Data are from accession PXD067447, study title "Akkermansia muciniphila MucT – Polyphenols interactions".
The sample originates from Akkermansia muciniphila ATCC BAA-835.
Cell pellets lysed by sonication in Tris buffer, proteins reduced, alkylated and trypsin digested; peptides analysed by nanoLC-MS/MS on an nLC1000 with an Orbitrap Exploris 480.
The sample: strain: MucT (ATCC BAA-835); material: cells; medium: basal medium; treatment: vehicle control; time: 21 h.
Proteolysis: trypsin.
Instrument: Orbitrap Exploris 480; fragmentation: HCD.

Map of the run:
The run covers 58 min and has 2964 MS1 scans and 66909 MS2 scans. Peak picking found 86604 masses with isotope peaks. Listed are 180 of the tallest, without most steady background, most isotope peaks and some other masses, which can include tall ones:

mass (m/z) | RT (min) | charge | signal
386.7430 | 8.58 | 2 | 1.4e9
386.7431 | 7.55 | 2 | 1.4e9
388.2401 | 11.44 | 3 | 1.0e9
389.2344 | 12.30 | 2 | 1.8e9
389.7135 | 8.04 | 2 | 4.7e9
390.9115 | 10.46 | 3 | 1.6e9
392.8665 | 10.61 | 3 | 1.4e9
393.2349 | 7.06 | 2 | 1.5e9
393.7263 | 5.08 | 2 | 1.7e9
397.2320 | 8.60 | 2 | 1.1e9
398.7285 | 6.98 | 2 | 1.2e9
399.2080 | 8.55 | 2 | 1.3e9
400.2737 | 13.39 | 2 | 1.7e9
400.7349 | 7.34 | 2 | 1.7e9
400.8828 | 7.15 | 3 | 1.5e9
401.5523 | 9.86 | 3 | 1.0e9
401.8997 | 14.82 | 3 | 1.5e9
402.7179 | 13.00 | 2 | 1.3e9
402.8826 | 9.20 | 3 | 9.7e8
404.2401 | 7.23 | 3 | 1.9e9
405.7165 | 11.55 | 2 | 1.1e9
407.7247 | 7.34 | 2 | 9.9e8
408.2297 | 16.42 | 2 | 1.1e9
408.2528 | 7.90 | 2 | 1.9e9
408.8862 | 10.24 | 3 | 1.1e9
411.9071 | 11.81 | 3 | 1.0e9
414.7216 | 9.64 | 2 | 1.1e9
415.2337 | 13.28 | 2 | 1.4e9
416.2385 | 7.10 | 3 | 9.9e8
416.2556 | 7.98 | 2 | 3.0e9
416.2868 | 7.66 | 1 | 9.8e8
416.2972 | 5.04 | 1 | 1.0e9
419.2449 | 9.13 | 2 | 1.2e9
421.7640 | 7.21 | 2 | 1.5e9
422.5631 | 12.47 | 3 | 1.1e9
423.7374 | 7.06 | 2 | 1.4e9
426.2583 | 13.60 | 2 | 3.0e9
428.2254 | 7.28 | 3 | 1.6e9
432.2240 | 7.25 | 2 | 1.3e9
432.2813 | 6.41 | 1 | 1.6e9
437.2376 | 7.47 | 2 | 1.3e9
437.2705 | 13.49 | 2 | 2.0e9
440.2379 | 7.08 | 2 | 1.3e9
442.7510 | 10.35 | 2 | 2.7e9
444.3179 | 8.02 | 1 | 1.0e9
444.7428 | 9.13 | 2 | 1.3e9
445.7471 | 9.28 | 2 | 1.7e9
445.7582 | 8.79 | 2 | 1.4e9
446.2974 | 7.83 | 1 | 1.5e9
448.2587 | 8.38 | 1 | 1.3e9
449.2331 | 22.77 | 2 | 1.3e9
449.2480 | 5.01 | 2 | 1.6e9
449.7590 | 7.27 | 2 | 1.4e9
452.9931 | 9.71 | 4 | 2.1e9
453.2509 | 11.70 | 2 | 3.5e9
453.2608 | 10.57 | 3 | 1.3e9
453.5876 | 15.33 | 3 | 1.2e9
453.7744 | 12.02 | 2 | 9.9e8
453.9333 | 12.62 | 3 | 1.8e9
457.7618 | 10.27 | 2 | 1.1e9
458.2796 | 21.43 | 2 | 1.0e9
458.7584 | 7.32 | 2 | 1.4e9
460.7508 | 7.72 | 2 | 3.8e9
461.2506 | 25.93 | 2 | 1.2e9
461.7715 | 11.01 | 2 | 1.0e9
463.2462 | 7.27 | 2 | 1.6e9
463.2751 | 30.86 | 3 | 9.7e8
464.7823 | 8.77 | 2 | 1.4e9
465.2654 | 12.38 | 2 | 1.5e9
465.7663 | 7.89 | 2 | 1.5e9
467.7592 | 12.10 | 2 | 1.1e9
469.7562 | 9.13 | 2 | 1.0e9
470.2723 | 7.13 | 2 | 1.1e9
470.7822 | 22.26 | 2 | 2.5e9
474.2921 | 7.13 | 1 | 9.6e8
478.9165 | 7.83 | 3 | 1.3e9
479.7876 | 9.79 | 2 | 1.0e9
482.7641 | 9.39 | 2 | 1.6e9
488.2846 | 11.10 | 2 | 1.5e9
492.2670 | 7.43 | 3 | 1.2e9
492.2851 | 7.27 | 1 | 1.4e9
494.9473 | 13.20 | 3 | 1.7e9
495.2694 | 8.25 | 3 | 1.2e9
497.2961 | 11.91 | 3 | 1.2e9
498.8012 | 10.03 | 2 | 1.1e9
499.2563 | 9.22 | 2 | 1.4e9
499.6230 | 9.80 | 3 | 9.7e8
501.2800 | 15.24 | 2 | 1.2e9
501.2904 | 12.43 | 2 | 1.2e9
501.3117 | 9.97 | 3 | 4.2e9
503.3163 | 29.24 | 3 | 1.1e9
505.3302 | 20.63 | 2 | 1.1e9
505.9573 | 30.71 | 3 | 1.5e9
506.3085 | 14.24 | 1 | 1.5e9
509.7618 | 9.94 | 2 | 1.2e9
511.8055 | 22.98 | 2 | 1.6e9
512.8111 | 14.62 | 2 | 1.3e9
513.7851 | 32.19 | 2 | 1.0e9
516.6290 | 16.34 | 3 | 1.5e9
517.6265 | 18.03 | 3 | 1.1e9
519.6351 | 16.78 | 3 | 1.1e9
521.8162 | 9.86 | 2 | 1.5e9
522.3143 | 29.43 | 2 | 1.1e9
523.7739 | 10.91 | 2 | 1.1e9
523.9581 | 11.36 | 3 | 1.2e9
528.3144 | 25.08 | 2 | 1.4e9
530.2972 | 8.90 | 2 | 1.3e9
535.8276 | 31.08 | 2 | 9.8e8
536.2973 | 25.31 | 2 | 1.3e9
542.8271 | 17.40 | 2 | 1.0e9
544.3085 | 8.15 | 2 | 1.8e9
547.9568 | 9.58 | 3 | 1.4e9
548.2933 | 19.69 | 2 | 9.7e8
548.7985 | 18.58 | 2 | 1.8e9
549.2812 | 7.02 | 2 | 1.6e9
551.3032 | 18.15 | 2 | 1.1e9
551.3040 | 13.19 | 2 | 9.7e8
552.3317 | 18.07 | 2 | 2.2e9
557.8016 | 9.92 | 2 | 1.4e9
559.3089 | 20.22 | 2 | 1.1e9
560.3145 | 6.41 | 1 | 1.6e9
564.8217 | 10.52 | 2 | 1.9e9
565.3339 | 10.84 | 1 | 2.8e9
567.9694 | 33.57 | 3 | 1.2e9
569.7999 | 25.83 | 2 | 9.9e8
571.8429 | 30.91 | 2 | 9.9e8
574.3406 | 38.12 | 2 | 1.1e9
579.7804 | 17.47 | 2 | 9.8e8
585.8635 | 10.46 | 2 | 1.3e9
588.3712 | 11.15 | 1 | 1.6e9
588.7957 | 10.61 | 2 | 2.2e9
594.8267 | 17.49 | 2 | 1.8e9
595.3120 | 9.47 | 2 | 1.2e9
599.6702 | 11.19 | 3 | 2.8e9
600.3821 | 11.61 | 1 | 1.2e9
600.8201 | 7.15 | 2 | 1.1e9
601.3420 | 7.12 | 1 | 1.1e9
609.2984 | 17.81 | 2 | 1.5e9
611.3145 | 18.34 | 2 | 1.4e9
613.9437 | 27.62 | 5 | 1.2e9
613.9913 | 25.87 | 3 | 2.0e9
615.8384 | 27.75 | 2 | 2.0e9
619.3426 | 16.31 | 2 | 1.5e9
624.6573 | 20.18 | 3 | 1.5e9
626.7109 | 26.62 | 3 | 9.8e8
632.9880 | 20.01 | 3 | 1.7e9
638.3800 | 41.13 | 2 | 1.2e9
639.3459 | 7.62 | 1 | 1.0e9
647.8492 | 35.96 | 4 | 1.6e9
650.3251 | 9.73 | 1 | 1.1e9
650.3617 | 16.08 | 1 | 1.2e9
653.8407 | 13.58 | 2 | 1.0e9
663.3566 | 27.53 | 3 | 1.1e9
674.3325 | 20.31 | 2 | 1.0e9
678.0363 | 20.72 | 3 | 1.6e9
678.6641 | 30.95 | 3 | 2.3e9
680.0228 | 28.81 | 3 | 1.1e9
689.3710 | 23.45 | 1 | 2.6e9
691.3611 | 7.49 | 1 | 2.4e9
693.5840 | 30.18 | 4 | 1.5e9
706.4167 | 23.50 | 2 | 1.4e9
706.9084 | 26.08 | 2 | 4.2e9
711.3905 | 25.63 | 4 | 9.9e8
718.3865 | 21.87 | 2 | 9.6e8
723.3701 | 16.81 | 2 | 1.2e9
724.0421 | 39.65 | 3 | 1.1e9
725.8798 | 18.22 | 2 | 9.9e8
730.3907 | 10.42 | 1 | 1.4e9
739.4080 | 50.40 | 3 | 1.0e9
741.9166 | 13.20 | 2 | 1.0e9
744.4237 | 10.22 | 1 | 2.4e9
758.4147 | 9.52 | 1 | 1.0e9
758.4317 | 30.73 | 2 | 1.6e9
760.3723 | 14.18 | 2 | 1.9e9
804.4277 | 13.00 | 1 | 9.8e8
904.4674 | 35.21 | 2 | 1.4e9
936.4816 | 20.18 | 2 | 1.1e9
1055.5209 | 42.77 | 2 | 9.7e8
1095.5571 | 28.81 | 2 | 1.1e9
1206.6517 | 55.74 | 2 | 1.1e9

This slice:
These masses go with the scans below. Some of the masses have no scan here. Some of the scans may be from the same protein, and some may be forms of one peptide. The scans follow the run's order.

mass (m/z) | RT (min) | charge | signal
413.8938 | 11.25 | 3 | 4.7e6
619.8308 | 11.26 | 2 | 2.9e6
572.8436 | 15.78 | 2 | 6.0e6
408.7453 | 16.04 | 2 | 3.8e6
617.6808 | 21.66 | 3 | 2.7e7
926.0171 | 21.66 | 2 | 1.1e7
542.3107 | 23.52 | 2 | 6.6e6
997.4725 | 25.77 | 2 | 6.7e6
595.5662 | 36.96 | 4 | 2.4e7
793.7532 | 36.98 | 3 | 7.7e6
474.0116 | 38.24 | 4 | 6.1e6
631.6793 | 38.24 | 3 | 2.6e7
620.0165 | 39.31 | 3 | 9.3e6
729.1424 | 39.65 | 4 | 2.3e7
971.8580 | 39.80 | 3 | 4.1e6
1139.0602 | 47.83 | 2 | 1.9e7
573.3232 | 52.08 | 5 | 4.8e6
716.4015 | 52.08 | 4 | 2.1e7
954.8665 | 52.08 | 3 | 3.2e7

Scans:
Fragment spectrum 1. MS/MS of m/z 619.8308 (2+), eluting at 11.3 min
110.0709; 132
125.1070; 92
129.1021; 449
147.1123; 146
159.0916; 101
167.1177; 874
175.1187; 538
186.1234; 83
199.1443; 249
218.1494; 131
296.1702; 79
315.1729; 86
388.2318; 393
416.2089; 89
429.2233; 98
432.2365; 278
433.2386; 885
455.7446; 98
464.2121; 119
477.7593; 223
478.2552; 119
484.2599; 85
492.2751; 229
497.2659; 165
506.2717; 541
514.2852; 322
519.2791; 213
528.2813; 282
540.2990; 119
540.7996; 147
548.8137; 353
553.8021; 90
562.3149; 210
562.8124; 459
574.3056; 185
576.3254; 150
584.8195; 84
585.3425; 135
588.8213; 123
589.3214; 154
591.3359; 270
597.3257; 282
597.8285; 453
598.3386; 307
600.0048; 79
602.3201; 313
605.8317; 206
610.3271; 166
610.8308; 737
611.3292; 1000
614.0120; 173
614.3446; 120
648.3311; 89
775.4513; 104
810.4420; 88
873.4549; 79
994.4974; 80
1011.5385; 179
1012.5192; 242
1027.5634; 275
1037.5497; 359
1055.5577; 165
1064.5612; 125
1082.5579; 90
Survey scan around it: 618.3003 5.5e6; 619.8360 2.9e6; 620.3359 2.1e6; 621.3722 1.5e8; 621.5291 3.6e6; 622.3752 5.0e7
Peak assignments: 175.12 (y1+); 388.23 (y6++); 464.21 (b4+); 574.31 (y4-NH3+); 591.34 (y4+); 610.83 (precursor-H2O++); 611.33 (precursor-NH3++); 648.33 (b6+); 775.45 (y6+); 873.45 (y7-NH3+); 1064.56 (b9+)
Candidate: YGKDAIPYRR (confidence 0.75)
From: TPM domain-containing protein (Amuc_1024, B2UQW5), if the peptide is right

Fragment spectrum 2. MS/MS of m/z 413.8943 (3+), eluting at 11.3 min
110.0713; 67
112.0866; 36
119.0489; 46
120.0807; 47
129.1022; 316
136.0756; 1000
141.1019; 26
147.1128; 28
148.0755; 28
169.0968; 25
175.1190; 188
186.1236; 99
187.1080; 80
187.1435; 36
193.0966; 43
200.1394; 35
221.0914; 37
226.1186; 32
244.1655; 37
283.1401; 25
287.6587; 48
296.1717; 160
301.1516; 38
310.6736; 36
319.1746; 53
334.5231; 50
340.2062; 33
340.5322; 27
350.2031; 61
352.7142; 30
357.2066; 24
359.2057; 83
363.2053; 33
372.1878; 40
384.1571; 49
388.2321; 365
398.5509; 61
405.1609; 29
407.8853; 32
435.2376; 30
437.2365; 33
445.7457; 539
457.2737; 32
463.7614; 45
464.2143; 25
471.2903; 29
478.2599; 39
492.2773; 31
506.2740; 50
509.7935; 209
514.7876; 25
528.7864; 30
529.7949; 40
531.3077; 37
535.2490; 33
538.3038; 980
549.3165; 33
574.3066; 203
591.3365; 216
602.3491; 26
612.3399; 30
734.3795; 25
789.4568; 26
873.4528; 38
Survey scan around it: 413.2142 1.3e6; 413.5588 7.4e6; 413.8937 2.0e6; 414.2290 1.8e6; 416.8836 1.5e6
Peak assignments: 112.09 (imm(R-NH3)); 136.08 (imm(Y)); 175.12 (y1+); 186.12 (int(GK)); 193.10 (a2+); 221.09 (b2+); 287.66 (y4-NH3++); 296.17 (y4++); 301.15 (int(GKD)); 352.71 (y5++); 359.21 (y9+++); 372.19 (int(GKDA)); 388.23 (y6++); 407.89 (precursor-NH3+++); 437.24 (y7-NH3++); 445.75 (y7++); 464.21 (b4+); 509.79 (y8++); 529.79 (y9-NH3++); 535.25 (b5+); 538.30 (y9++); 574.31 (y4-NH3+); 591.34 (y4+); 873.45 (y7-NH3+)
Candidate: YGKDAIPYRR as its M+1 isotope (confidence 0.99)
From: TPM domain-containing protein (Amuc_1024, B2UQW5)

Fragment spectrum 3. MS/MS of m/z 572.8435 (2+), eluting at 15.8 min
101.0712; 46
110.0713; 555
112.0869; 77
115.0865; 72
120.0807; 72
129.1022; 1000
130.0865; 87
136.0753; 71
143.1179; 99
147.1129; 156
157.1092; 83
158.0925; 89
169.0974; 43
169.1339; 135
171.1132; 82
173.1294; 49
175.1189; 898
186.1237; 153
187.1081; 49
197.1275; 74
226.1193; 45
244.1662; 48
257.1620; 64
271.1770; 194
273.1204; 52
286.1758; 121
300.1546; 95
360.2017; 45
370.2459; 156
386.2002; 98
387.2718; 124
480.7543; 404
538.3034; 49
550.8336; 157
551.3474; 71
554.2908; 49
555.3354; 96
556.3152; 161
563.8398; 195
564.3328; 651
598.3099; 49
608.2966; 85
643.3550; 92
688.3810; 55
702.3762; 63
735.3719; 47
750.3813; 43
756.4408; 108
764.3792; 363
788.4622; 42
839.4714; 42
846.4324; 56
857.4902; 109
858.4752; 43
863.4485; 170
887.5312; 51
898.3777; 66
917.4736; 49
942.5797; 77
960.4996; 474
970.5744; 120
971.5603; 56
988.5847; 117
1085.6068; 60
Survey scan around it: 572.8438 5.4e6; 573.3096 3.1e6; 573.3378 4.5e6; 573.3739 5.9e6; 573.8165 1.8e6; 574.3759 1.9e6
Peak assignments: 101.07 (imm(Q)); 112.09 (imm(R-NH3)); 157.11 (y1-H2O+); 158.09 (y1-NH3+); 175.12 (y1+); 271.18 (y2-NH3+); 286.18 (int(ALT)); 563.84 (precursor-H2O++); 564.33 (precursor-NH3++); 643.36 (b6+); 756.44 (b7+); 788.46 (y7+); 839.47 (b8-H2O+); 857.49 (b8+); 887.53 (y8+); 942.58 (a9+); 970.57 (b9+); 971.56 (y9-NH3+); 988.58 (y9+)
Candidate: RTVQSALTIR (confidence 0.99)
From: Prepilin-type N-terminal cleavage/methylation domain-containing protein (Amuc_1524, B2ULF8)

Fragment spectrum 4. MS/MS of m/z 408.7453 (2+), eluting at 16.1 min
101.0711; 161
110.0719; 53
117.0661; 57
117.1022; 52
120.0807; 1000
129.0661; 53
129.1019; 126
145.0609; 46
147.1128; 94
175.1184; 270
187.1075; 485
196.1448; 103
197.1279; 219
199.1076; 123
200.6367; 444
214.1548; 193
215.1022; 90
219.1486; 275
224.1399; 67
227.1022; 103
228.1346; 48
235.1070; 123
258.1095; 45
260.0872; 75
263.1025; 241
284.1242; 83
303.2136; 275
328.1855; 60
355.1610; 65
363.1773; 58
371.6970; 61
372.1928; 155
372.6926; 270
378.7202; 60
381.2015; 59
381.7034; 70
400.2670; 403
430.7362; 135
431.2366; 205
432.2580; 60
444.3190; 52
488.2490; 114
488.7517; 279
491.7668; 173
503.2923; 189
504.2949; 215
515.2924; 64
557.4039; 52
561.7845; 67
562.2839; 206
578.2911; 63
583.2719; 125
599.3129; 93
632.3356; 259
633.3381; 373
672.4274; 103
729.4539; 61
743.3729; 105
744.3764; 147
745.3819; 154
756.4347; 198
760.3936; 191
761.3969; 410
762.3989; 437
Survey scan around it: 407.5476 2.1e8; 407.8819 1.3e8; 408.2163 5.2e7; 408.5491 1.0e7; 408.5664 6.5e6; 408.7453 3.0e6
Peak assignments: 117.07 (a2+); 129.10 (y1-H2O+); 145.06 (b2+); 147.11 (y1+); 260.09 (b3+); 355.16 (b4-H2O+); 444.32 (y4+); 557.40 (y5+); 672.43 (y6+); 729.45 (y7+)
Candidate: SGDLVVVK (confidence 0.90)
From: Heavy metal translocating P-type ATPase (Amuc_0876, B2UQH4)
Probable co-eluting peptide: VFDVQEAEKR [z=3] - 175.12 (y1+); 303.21 (y2+); 432.26 (y3+); 503.29 (y4+); 632.34 (y5+); 760.39 (y6+)

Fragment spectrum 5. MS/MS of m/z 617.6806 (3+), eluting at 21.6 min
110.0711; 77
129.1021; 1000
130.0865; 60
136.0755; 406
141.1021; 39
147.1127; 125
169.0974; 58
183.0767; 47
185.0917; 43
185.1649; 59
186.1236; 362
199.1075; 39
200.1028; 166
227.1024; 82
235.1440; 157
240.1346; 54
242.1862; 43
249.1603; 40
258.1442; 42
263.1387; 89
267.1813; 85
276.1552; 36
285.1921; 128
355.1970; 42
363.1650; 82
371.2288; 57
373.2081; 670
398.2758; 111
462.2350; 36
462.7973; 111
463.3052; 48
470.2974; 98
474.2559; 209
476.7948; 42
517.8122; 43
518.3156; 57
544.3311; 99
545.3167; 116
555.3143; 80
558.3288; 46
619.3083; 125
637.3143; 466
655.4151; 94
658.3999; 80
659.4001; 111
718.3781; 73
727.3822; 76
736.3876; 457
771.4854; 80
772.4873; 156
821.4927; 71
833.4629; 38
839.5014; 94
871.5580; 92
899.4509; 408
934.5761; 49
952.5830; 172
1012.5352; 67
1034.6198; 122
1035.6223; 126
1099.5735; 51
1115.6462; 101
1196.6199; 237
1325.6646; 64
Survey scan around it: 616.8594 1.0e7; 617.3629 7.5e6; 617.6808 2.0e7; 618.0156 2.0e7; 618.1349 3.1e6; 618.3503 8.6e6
Peak assignments: 129.10 (y1-H2O+); 130.09 (y1-NH3+); 136.08 (imm(Y)); 147.11 (y1+); 169.10 (b2-NH3+); 185.09 (int(PS)); 186.12 (b2+); 199.11 (int(TP)); 227.10 (int(EP)); 235.14 (int(YV-CO)); 242.19 (int(IK)); 258.14 (y2-H2O+); 263.14 (int(YV)); 267.18 (b3-H2O+); 276.16 (y2+); 285.19 (b3+); 355.20 (y3-H2O+); 371.23 (int(IKE)); 373.21 (y3+); 398.28 (b4+); 470.30 (int(VIKE)); 474.26 (y4+); 476.79 (b9++); 558.33 (b10++); 619.31 (y5-H2O+); 637.31 (y5+); 655.42 (b6+); 718.38 (y6-H2O+); 727.38 (y12++); 736.39 (y6+); 821.49 (b8-H2O+); 833.46 (y14++); 839.50 (b8+); 899.45 (y7+); 934.58 (b9-H2O+); 952.58 (b9+); 1012.54 (y8+); 1099.57 (y9+); 1115.65 (b10+); 1196.62 (y10+); 1325.66 (y11+)
Candidate: GKVIKEPSLYVYTPEK (confidence 0.99)
From: Prepilin-type N-terminal cleavage/methylation domain-containing protein (Amuc_1524, B2ULF8)

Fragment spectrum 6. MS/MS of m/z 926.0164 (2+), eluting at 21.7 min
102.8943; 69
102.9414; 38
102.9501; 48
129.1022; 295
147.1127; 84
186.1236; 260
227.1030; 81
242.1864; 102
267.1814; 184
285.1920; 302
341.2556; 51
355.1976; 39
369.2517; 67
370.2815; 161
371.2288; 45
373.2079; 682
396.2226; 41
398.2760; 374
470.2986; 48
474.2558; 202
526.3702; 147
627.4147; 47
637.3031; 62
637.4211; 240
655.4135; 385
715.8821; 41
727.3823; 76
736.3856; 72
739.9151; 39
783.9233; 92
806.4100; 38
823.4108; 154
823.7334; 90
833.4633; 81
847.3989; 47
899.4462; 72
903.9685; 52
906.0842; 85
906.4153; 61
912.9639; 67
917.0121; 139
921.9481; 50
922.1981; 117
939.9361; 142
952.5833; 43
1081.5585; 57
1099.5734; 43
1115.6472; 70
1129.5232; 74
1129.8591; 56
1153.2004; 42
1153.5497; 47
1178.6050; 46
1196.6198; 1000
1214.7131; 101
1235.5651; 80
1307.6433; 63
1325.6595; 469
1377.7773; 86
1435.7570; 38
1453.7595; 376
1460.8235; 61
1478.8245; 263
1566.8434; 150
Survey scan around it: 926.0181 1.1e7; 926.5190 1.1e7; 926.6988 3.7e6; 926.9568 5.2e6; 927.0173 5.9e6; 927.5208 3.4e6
Same neutral mass as scan 5, at another charge and at about the same time. Recurring here: that scan's y4+, y6+, y7+, y9+, y10+, y11+, y12++ and y14++.
Peak assignments: 129.10 (y1-H2O+); 147.11 (y1+); 186.12 (b2+); 227.10 (int(EP)); 242.19 (int(IK)); 267.18 (b3-H2O+); 285.19 (b3+); 341.26 (int(KVI)); 355.20 (y3-H2O+); 370.28 (a4+); 371.23 (int(IKE)); 373.21 (y3+); 398.28 (b4+); 470.30 (int(VIKE)); 474.26 (y4+); 526.37 (b5+); 627.41 (a6+); 655.41 (b6+); 727.38 (y12++); 736.39 (y6+); 739.92 (b13++); 783.92 (y13++); 833.46 (y14++); 899.45 (y7+); 917.01 (precursor-H2O++); 952.58 (b9+); 1081.56 (y9-H2O+); 1099.57 (y9+); 1115.65 (b10+); 1178.61 (y10-H2O+); 1196.62 (y10+); 1214.71 (b11+); 1307.64 (y11-H2O+); 1325.66 (y11+); 1377.78 (b12+); 1435.76 (y12-H2O+); 1453.76 (y12+); 1460.82 (b13-H2O+); 1478.82 (b13+); 1566.84 (y13+)
Candidate: GKVIKEPSLYVYTPEK (confidence 0.99)
From: Prepilin-type N-terminal cleavage/methylation domain-containing protein (Amuc_1524, B2ULF8)

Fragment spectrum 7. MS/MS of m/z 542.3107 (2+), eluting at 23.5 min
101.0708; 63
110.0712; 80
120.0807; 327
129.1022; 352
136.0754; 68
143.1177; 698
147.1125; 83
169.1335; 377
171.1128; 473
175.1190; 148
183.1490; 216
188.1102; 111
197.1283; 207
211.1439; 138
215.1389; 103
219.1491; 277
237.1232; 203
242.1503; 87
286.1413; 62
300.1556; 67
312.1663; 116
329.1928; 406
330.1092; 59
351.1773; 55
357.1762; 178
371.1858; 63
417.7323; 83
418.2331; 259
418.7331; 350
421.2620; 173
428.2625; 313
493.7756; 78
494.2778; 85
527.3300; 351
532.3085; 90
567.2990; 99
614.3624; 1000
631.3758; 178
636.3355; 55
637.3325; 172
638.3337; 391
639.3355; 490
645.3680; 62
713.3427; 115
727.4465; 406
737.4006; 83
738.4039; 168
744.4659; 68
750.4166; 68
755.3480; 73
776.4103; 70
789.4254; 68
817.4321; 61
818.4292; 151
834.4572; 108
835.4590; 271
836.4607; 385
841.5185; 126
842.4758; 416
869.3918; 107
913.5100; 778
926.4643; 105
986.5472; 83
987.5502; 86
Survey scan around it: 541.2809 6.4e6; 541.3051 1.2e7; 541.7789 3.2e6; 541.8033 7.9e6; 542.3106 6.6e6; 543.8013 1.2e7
Peak assignments: 143.12 (a2+); 169.13 (int(VP-CO)); 171.11 (b2+); 175.12 (y1+); 197.13 (int(VP)); 242.15 (b3+); 286.14 (int(VAD)); 300.16 (int(ADL)); 312.17 (y3-NH3+); 329.19 (y3+); 357.18 (b4+); 428.26 (y4+); 527.33 (y5+); 614.36 (y6+); 727.45 (y7+); 842.48 (y8+); 913.51 (y9+)
Candidate: AVADLSVVPGR (confidence 0.99)
From: Heavy metal translocating P-type ATPase (Amuc_0876, B2UQH4)
Probable co-eluting peptide: VNHNVFKQPIPLMENVKR [z=4] - 351.18 (b3+); 645.37 (y5+); 776.41 (y6+); 986.55 (y8+)

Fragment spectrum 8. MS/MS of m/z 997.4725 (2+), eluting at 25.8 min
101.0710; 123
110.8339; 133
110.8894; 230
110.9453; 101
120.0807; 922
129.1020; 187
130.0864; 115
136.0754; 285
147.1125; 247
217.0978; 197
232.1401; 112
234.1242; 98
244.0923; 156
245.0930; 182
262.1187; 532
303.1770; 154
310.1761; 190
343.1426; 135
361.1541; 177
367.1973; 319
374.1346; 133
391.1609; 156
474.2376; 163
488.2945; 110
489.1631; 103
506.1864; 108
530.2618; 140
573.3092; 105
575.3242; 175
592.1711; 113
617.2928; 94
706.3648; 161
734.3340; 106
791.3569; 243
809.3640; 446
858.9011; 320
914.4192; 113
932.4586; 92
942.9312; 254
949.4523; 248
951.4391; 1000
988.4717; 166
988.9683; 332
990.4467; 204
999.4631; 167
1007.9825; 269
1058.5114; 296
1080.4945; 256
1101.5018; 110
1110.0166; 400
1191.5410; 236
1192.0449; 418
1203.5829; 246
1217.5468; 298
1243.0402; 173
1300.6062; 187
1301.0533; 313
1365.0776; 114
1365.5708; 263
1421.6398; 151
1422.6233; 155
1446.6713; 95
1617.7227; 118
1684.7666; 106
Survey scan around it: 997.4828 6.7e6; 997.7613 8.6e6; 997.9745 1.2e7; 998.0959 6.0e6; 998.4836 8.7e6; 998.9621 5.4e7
Peak assignments: 101.07 (imm(Q)); 129.10 (y1-H2O+); 130.09 (y1-NH3+); 136.08 (imm(Y)); 147.11 (y1+); 310.18 (y2+); 343.14 (b3-H2O+); 361.15 (b3+); 367.20 (y3+); 474.24 (b4+); 530.26 (y4+); 573.31 (b5+); 617.29 (y5+); 791.36 (y7+); 988.47 (precursor-H2O++); 988.97 (precursor-H2O++ 13C); 1203.58 (b10+); 1421.64 (y12+); 1446.67 (b13-H2O+); 1684.77 (b15+)
Candidate: MTQLVVERMDSSSYGYK (confidence 0.99)
From: Prepilin-type N-terminal cleavage/methylation domain-containing protein (Amuc_1524, B2ULF8)

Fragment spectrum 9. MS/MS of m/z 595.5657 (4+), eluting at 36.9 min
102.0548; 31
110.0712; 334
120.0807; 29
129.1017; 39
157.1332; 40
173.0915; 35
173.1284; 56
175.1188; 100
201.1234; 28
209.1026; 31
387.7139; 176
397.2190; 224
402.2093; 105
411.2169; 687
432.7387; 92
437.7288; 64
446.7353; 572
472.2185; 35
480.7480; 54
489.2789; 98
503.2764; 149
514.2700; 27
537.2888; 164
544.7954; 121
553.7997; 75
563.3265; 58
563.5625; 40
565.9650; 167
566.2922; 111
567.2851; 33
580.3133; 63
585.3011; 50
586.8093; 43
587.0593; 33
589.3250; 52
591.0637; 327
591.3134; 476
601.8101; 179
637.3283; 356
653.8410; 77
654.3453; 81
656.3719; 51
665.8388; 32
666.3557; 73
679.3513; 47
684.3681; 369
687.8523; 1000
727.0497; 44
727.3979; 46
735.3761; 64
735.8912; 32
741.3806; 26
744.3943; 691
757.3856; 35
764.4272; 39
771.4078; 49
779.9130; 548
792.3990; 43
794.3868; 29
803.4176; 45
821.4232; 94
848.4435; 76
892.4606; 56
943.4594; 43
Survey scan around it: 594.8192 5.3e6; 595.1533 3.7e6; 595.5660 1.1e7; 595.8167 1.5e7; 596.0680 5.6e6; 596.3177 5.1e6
Peak assignments: 102.05 (a1+); 110.07 (imm(H)); 173.09 (a2+); 175.12 (y1+); 209.10 (int(HA)); 387.71 (y6++); 402.21 (b7-H2O++); 411.22 (b7++); 437.73 (b8-H2O++); 446.74 (b8++); 472.22 (b4+); 480.75 (y8++); 503.28 (b9++); 537.29 (y9++); 544.80 (b10-H2O++); 553.80 (b10++); 565.97 (y15+++); 567.29 (b5-H2O+); 580.31 (b11-H2O++); 585.30 (b5+); 589.33 (b11++); 591.06 (precursor-H2O++++); 591.31 (precursor-NH3++++); 601.81 (y10++); 637.33 (y11++); 653.84 (b12++); 654.35 (b12++ 13C); 656.37 (a6+); 666.36 (b6-H2O+); 684.37 (b6+); 687.85 (y12++); 727.05 (y19+++); 744.39 (y13++); 771.41 (y14-NH3++); 779.91 (y14++); 803.42 (b15++); 821.42 (b7+); 848.44 (y15++); 892.46 (b8+); 943.46 (y8-NH3+)
Candidate: EADRIVHALTAELGELRNSER (confidence 0.99)
From: Prepilin-type N-terminal cleavage/methylation domain-containing protein (Amuc_1524, B2ULF8)

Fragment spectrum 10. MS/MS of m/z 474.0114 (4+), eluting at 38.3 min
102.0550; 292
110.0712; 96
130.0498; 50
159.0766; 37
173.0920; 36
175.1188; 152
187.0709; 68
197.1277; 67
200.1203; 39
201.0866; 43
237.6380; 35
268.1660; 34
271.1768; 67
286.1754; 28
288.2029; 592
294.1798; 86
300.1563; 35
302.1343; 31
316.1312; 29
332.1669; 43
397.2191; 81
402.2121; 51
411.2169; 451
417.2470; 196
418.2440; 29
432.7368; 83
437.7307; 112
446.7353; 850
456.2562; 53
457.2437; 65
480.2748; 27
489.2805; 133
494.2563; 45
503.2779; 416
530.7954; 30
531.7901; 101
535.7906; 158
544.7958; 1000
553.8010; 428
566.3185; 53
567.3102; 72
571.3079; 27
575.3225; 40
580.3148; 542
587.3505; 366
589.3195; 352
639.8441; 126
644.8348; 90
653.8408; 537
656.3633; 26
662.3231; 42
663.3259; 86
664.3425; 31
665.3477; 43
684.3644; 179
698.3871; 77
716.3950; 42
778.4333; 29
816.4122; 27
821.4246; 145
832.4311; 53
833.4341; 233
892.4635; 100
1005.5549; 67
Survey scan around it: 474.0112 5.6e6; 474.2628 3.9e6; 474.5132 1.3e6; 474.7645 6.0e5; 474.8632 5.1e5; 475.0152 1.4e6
Compared with scan 9, the neutral mass is about 486.22 Da lighter. Shared peaks include that scan's b7++, b8+, b8++, b9++, b10++, b11++, b12++ and y1+. Shifted by that mass, divided by the ion's charge: that scan's y8++ to 237.64 (y4++ here), y9++ to 294.18 (y5++ here).
Peak assignments: 102.06 (a1+); 110.07 (imm(H)); 159.08 (int(AD-CO)); 173.09 (a2+); 175.12 (y1+); 187.07 (int(AD)); 200.12 (y3-H2O++); 201.09 (b2+); 237.64 (y4++); 268.17 (int(ALT-H2O)); 271.18 (y2-NH3+); 286.18 (int(ALT)); 288.20 (y2+); 294.18 (y5++); 300.16 (int(ELG)); 302.13 (int(TAE)); 402.21 (b7-H2O++); 411.22 (b7++); 417.25 (y3+); 437.73 (b8-H2O++); 446.74 (b8++); 456.26 (y4-H2O+); 457.24 (y4-NH3+); 503.28 (b9++); 544.80 (b10-H2O++); 553.80 (b10++); 580.31 (b11-H2O++); 587.35 (y5+); 589.32 (b11++); 644.83 (b12-H2O++); 653.84 (b12++); 684.36 (b6+); 698.39 (y6-H2O+); 716.40 (y6+); 821.42 (b7+); 892.46 (b8+); 1005.55 (b9+)
Candidate: EADRIVHALTAELGELR (confidence 0.99)
From: Prepilin-type N-terminal cleavage/methylation domain-containing protein (Amuc_1524, B2ULF8)

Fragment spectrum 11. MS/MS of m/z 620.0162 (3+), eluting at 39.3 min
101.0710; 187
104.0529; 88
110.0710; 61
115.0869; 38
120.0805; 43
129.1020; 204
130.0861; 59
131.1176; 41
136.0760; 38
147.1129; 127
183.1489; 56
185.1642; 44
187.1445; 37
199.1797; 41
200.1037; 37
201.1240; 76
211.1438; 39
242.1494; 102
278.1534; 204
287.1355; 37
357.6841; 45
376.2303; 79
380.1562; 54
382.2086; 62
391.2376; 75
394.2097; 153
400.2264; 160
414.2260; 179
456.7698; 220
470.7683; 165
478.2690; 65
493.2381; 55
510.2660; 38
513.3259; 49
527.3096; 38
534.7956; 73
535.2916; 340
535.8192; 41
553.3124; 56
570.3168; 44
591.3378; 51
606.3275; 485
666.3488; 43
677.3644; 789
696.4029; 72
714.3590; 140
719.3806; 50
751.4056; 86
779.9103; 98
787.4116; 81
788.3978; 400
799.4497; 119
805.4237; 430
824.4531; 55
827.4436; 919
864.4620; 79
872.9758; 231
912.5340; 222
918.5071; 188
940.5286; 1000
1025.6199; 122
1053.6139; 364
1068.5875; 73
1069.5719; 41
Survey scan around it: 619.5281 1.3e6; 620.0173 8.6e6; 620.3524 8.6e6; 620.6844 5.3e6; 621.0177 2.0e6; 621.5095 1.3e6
Peak assignments: 101.07 (imm(Q)); 104.05 (imm(M)); 129.10 (y1-H2O+); 130.09 (y1-NH3+); 147.11 (y1+); 183.15 (a2+); 200.10 (int(QA)); 201.12 (int(SI)); 211.14 (b2+); 242.15 (int(LQ)); 278.15 (y2+); 287.14 (int(AAGS)); 391.24 (y3+); 394.21 (y8-H2O++); 414.23 (b7++); 470.77 (b8++); 478.27 (y4+); 527.31 (b9++); 535.29 (y5+); 591.34 (b10++); 606.33 (y6+); 677.36 (y7+); 696.40 (b6+); 714.36 (int(PLRESM)); 787.41 (y8-H2O+); 788.40 (y8-NH3+); 799.45 (a7+); 805.42 (y8+); 824.45 (y15++); 827.44 (b7+); 864.46 (y16-NH3++); 872.98 (y16++); 912.53 (a8+); 918.51 (y9+); 940.53 (b8+); 1025.62 (a9+); 1053.61 (b9+)
Candidate: IPLRESMLLQAAGSIMK (confidence 0.99)
From: TPM domain-containing protein (Amuc_1024, B2UQW5)

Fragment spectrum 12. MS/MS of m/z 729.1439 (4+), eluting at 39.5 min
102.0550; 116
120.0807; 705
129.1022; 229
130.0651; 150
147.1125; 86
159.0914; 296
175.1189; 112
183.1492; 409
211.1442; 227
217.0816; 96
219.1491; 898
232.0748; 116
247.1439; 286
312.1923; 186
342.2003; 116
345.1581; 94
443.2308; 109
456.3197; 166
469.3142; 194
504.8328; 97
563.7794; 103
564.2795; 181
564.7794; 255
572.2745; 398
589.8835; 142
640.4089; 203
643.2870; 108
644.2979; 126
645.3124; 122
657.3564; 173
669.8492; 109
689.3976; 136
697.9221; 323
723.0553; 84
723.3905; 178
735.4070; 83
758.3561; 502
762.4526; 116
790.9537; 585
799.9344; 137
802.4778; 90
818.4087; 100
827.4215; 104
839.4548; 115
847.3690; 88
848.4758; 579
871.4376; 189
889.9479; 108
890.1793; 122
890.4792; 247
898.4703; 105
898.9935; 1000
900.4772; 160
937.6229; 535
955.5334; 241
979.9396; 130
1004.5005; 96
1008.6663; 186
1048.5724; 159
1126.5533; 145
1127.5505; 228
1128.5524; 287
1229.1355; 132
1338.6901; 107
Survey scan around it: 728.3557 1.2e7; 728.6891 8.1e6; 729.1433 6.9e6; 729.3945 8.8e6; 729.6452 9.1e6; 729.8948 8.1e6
Peak assignments: 102.06 (imm(E)); 120.08 (imm(F)); 129.10 (y1-H2O+); 147.11 (y1+); 159.09 (imm(W)); 183.15 (int(PI-CO)); 211.14 (int(PI)); 217.08 (int(TD)); 219.15 (a2+); 247.14 (b2+); 312.19 (int(PIT)); 443.23 (int(PITM)); 456.32 (y4+); 469.31 (y9++); 504.83 (y10++); 572.27 (int(PITME)); 589.88 (y12++); 640.41 (y13++); 689.40 (y14-NH3++); 697.92 (y14++); 758.36 (int(PITMEW)); 762.45 (y15++); 790.95 (y16++); 818.41 (b7+); 839.45 (y17-H2O++); 848.48 (y17++); 890.48 (y18-NH3++); 898.99 (y18++); 937.62 (y9+); 955.53 (y19++); 1004.50 (b8+); 1008.67 (y10+); 1048.57 (y20++); 1229.14 (y23++)
Candidate: FVPITMEWLTDGEDTGLAPGKKAPVLK (confidence 0.99)
From: exo-alpha-sialidase (Amuc_0625, B2UPI5)

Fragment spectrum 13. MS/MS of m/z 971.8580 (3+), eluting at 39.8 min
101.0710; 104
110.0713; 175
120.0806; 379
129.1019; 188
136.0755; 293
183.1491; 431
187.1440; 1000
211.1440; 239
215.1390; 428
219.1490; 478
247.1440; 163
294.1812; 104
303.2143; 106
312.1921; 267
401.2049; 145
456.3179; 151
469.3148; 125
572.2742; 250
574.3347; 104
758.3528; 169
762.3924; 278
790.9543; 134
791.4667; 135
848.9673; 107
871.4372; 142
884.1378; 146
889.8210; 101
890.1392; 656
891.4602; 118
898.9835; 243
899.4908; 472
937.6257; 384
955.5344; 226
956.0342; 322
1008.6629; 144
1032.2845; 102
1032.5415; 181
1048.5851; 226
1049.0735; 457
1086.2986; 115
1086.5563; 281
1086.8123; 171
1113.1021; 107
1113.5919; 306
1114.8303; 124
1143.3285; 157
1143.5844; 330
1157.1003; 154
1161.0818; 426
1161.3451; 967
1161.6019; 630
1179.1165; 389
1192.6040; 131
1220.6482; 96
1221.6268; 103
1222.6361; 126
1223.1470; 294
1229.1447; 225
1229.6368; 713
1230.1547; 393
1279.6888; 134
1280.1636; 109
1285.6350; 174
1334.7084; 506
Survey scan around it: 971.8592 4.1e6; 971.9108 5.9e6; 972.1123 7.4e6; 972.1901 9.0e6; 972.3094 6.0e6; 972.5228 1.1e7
Same neutral mass as scan 12, in a different charge state and at about the same time. Shared peaks include scan 12's y9+, y9++, y10+, y16++, y18++, y19++, y20++ and y23++.
Peak assignments: 120.08 (imm(F)); 129.10 (y1-H2O+); 219.15 (a2+); 247.14 (b2+); 294.18 (int(PIT-H2O)); 312.19 (int(PIT)); 456.32 (y4+); 469.31 (y9++); 572.27 (int(PITME)); 758.35 (int(PITMEW)); 790.95 (y16++); 898.98 (y18++); 899.49 (y18++ 13C); 937.63 (y9+); 955.53 (y19++); 956.03 (y19++ 13C); 1008.66 (y10+); 1048.59 (y20++); 1113.10 (y21++); 1220.65 (y23-NH3++); 1229.14 (y23++); 1229.64 (b23++)
Candidate: FVPITMEWLTDGEDTGLAPGKKAPVLK (confidence 0.90)
From: exo-alpha-sialidase (Amuc_0625, B2UPI5)

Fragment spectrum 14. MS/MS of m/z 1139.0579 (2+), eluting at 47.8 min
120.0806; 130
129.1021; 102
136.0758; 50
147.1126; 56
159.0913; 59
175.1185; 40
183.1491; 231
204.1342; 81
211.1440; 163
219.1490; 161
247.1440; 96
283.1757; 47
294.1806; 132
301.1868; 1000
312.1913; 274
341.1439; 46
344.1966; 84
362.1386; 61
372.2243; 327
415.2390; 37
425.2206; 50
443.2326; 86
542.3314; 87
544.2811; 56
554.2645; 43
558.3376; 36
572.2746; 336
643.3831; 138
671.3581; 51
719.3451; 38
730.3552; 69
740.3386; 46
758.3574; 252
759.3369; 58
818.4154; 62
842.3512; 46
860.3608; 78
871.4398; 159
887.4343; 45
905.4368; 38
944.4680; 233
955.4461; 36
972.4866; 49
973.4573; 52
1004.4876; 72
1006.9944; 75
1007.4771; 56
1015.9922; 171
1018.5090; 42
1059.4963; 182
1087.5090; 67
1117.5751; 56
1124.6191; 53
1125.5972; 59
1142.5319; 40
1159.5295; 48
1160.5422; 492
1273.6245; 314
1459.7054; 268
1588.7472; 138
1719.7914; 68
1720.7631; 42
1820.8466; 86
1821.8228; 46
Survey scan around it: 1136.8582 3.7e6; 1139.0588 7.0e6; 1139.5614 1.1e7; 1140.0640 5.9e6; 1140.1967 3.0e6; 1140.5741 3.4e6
Against scan 12, this peptide measures about 636.45 Da lighter. Shared peaks include that scan's b2+, b7+, b8+ and y1+. Shifted by that mass, divided by the ion's charge: that scan's y10+ to 372.22 (y4+ here), y20++ to 730.36 (y14++ here).
Peak assignments: 120.08 (imm(F)); 129.10 (y1-H2O+); 147.11 (y1+); 159.09 (imm(W)); 183.15 (int(PI-CO)); 204.13 (y2+); 211.14 (int(PI)); 219.15 (a2+); 247.14 (b2+); 283.18 (y3-H2O+); 294.18 (int(PIT-H2O)); 301.19 (y3+); 312.19 (int(PIT)); 344.20 (b3+); 362.14 (int(TME)); 372.22 (y4+); 443.23 (int(PITM)); 542.33 (y6+); 572.27 (int(PITME)); 643.38 (y7+); 671.36 (b6-H2O+); 730.36 (y14++); 758.36 (int(PITMEW)); 818.42 (b7+); 944.47 (y10+); 1004.49 (b8+); 1006.99 (y19-H2O++); 1007.48 (y19-NH3++); 1015.99 (y19++); 1059.50 (y11+); 1117.58 (b9+); 1142.53 (y12-H2O+); 1160.54 (y12+); 1273.62 (y13+); 1459.71 (y14+); 1588.75 (y15+); 1719.79 (y16+); 1820.85 (y17+)
Candidate: FVPITMEWLTDGEDTGLAPGK (confidence 0.99)
From: exo-alpha-sialidase (Amuc_0625, B2UPI5)

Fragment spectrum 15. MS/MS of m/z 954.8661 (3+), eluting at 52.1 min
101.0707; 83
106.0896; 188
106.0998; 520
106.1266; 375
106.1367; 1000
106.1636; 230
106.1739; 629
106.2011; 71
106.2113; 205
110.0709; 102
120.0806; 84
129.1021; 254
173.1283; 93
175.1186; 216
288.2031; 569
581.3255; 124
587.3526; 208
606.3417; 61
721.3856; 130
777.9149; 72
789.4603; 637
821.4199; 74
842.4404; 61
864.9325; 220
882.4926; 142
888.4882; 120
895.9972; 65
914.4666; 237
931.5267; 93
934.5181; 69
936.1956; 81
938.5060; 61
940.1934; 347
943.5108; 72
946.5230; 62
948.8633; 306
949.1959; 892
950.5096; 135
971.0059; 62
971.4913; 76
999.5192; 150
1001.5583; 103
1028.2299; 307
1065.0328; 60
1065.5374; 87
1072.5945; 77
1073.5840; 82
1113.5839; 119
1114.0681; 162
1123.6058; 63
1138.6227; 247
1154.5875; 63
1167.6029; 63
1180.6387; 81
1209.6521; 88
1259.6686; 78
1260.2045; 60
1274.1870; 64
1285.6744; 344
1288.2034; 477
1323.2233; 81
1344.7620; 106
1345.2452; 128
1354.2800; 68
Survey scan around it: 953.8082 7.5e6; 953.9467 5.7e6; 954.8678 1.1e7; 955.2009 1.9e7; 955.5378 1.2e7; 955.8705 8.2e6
Against scan 10, the neutral mass is about 969.56 Da heavier. Shared peaks include that scan's y1+, y2+ and y5+. Moved by the same mass, divided by the ion's charge: that scan's b7++ to 896.00 (b16++ here), b8++ to 931.53 (b17++ here), b12++ to 1138.62 (b21++ here).
Peak assignments: 101.07 (imm(Q)); 110.07 (imm(H)); 173.13 (a2+); 175.12 (y1+); 288.20 (y2+); 587.35 (y5+); 721.39 (b13++); 789.46 (y14++); 882.49 (y16++); 888.49 (y8+); 896.00 (b16++); 931.53 (b17++); 938.51 (y17-NH3++); 948.86 (precursor-H2O+++); 949.20 (precursor-NH3+++); 1001.56 (y9+); 1072.59 (y10+); 1123.61 (y20-NH3++); 1138.62 (b21++); 1209.65 (y11+); 1285.67 (b12+); 1288.20 (b24++); 1323.22 (y24-NH3++); 1344.76 (b25++)
Candidate: TVQSALTIREADRIVHALTAELGELR (confidence 0.90)
From: Prepilin-type N-terminal cleavage/methylation domain-containing protein (Amuc_1524, B2ULF8)

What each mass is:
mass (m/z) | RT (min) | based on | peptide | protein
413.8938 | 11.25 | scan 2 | YGKDAIPYRR as its M+1 isotope | TPM domain-containing protein (B2UQW5)
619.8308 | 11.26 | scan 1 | YGKDAIPYRR (uncertain) | TPM domain-containing protein (B2UQW5), if the peptide is right
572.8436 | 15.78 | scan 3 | RTVQSALTIR | Prepilin-type N-terminal cleavage/methylation domain-containing protein (B2ULF8)
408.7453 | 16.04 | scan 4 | SGDLVVVK | Heavy metal translocating P-type ATPase (B2UQH4)
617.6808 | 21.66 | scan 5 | GKVIKEPSLYVYTPEK | Prepilin-type N-terminal cleavage/methylation domain-containing protein (B2ULF8)
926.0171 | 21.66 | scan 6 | GKVIKEPSLYVYTPEK | Prepilin-type N-terminal cleavage/methylation domain-containing protein (B2ULF8)
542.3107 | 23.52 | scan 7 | AVADLSVVPGR | Heavy metal translocating P-type ATPase (B2UQH4)
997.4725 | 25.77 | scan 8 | MTQLVVERMDSSSYGYK | Prepilin-type N-terminal cleavage/methylation domain-containing protein (B2ULF8)
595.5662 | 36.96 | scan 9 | EADRIVHALTAELGELRNSER | Prepilin-type N-terminal cleavage/methylation domain-containing protein (B2ULF8)
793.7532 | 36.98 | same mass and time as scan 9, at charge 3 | EADRIVHALTAELGELRNSER | Prepilin-type N-terminal cleavage/methylation domain-containing protein (B2ULF8)
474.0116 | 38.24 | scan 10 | EADRIVHALTAELGELR | Prepilin-type N-terminal cleavage/methylation domain-containing protein (B2ULF8)
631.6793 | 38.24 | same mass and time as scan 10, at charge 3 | EADRIVHALTAELGELR | Prepilin-type N-terminal cleavage/methylation domain-containing protein (B2ULF8)
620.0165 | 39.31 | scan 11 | IPLRESMLLQAAGSIMK | TPM domain-containing protein (B2UQW5)
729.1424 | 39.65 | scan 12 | FVPITMEWLTDGEDTGLAPGKKAPVLK | exo-alpha-sialidase (B2UPI5)
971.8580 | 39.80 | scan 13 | FVPITMEWLTDGEDTGLAPGKKAPVLK | exo-alpha-sialidase (B2UPI5)
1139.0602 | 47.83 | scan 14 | FVPITMEWLTDGEDTGLAPGK | exo-alpha-sialidase (B2UPI5)
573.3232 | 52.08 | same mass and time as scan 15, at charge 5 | TVQSALTIREADRIVHALTAELGELR | Prepilin-type N-terminal cleavage/methylation domain-containing protein (B2ULF8)
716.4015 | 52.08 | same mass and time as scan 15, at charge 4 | TVQSALTIREADRIVHALTAELGELR | Prepilin-type N-terminal cleavage/methylation domain-containing protein (B2ULF8)
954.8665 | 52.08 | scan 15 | TVQSALTIREADRIVHALTAELGELR | Prepilin-type N-terminal cleavage/methylation domain-containing protein (B2ULF8)

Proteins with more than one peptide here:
- Scans 2 and 11: 2 peptides of TPM domain-containing protein (Amuc_1024, B2UQW5). These scans cover residues 33-42 and 155-171 of its 206 residues. Scan 1 may belong here too.
- Scans 3, 5, 6, 8, 9, 10 and 15: 6 peptides of Prepilin-type N-terminal cleavage/methylation domain-containing protein (Amuc_1524, B2ULF8). These scans cover residues 42-72, 170-186 and 201-216 of its 266 residues.
- Scans 4 and 7: 2 peptides of Heavy metal translocating P-type ATPase (Amuc_0876, B2UQH4). These scans cover residues 254-261 and 490-500 of its 750 residues.
- Scans 12, 13 and 14: 2 peptides of exo-alpha-sialidase (Amuc_0625, B2UPI5). These scans cover residues 393-419 of its 419 residues.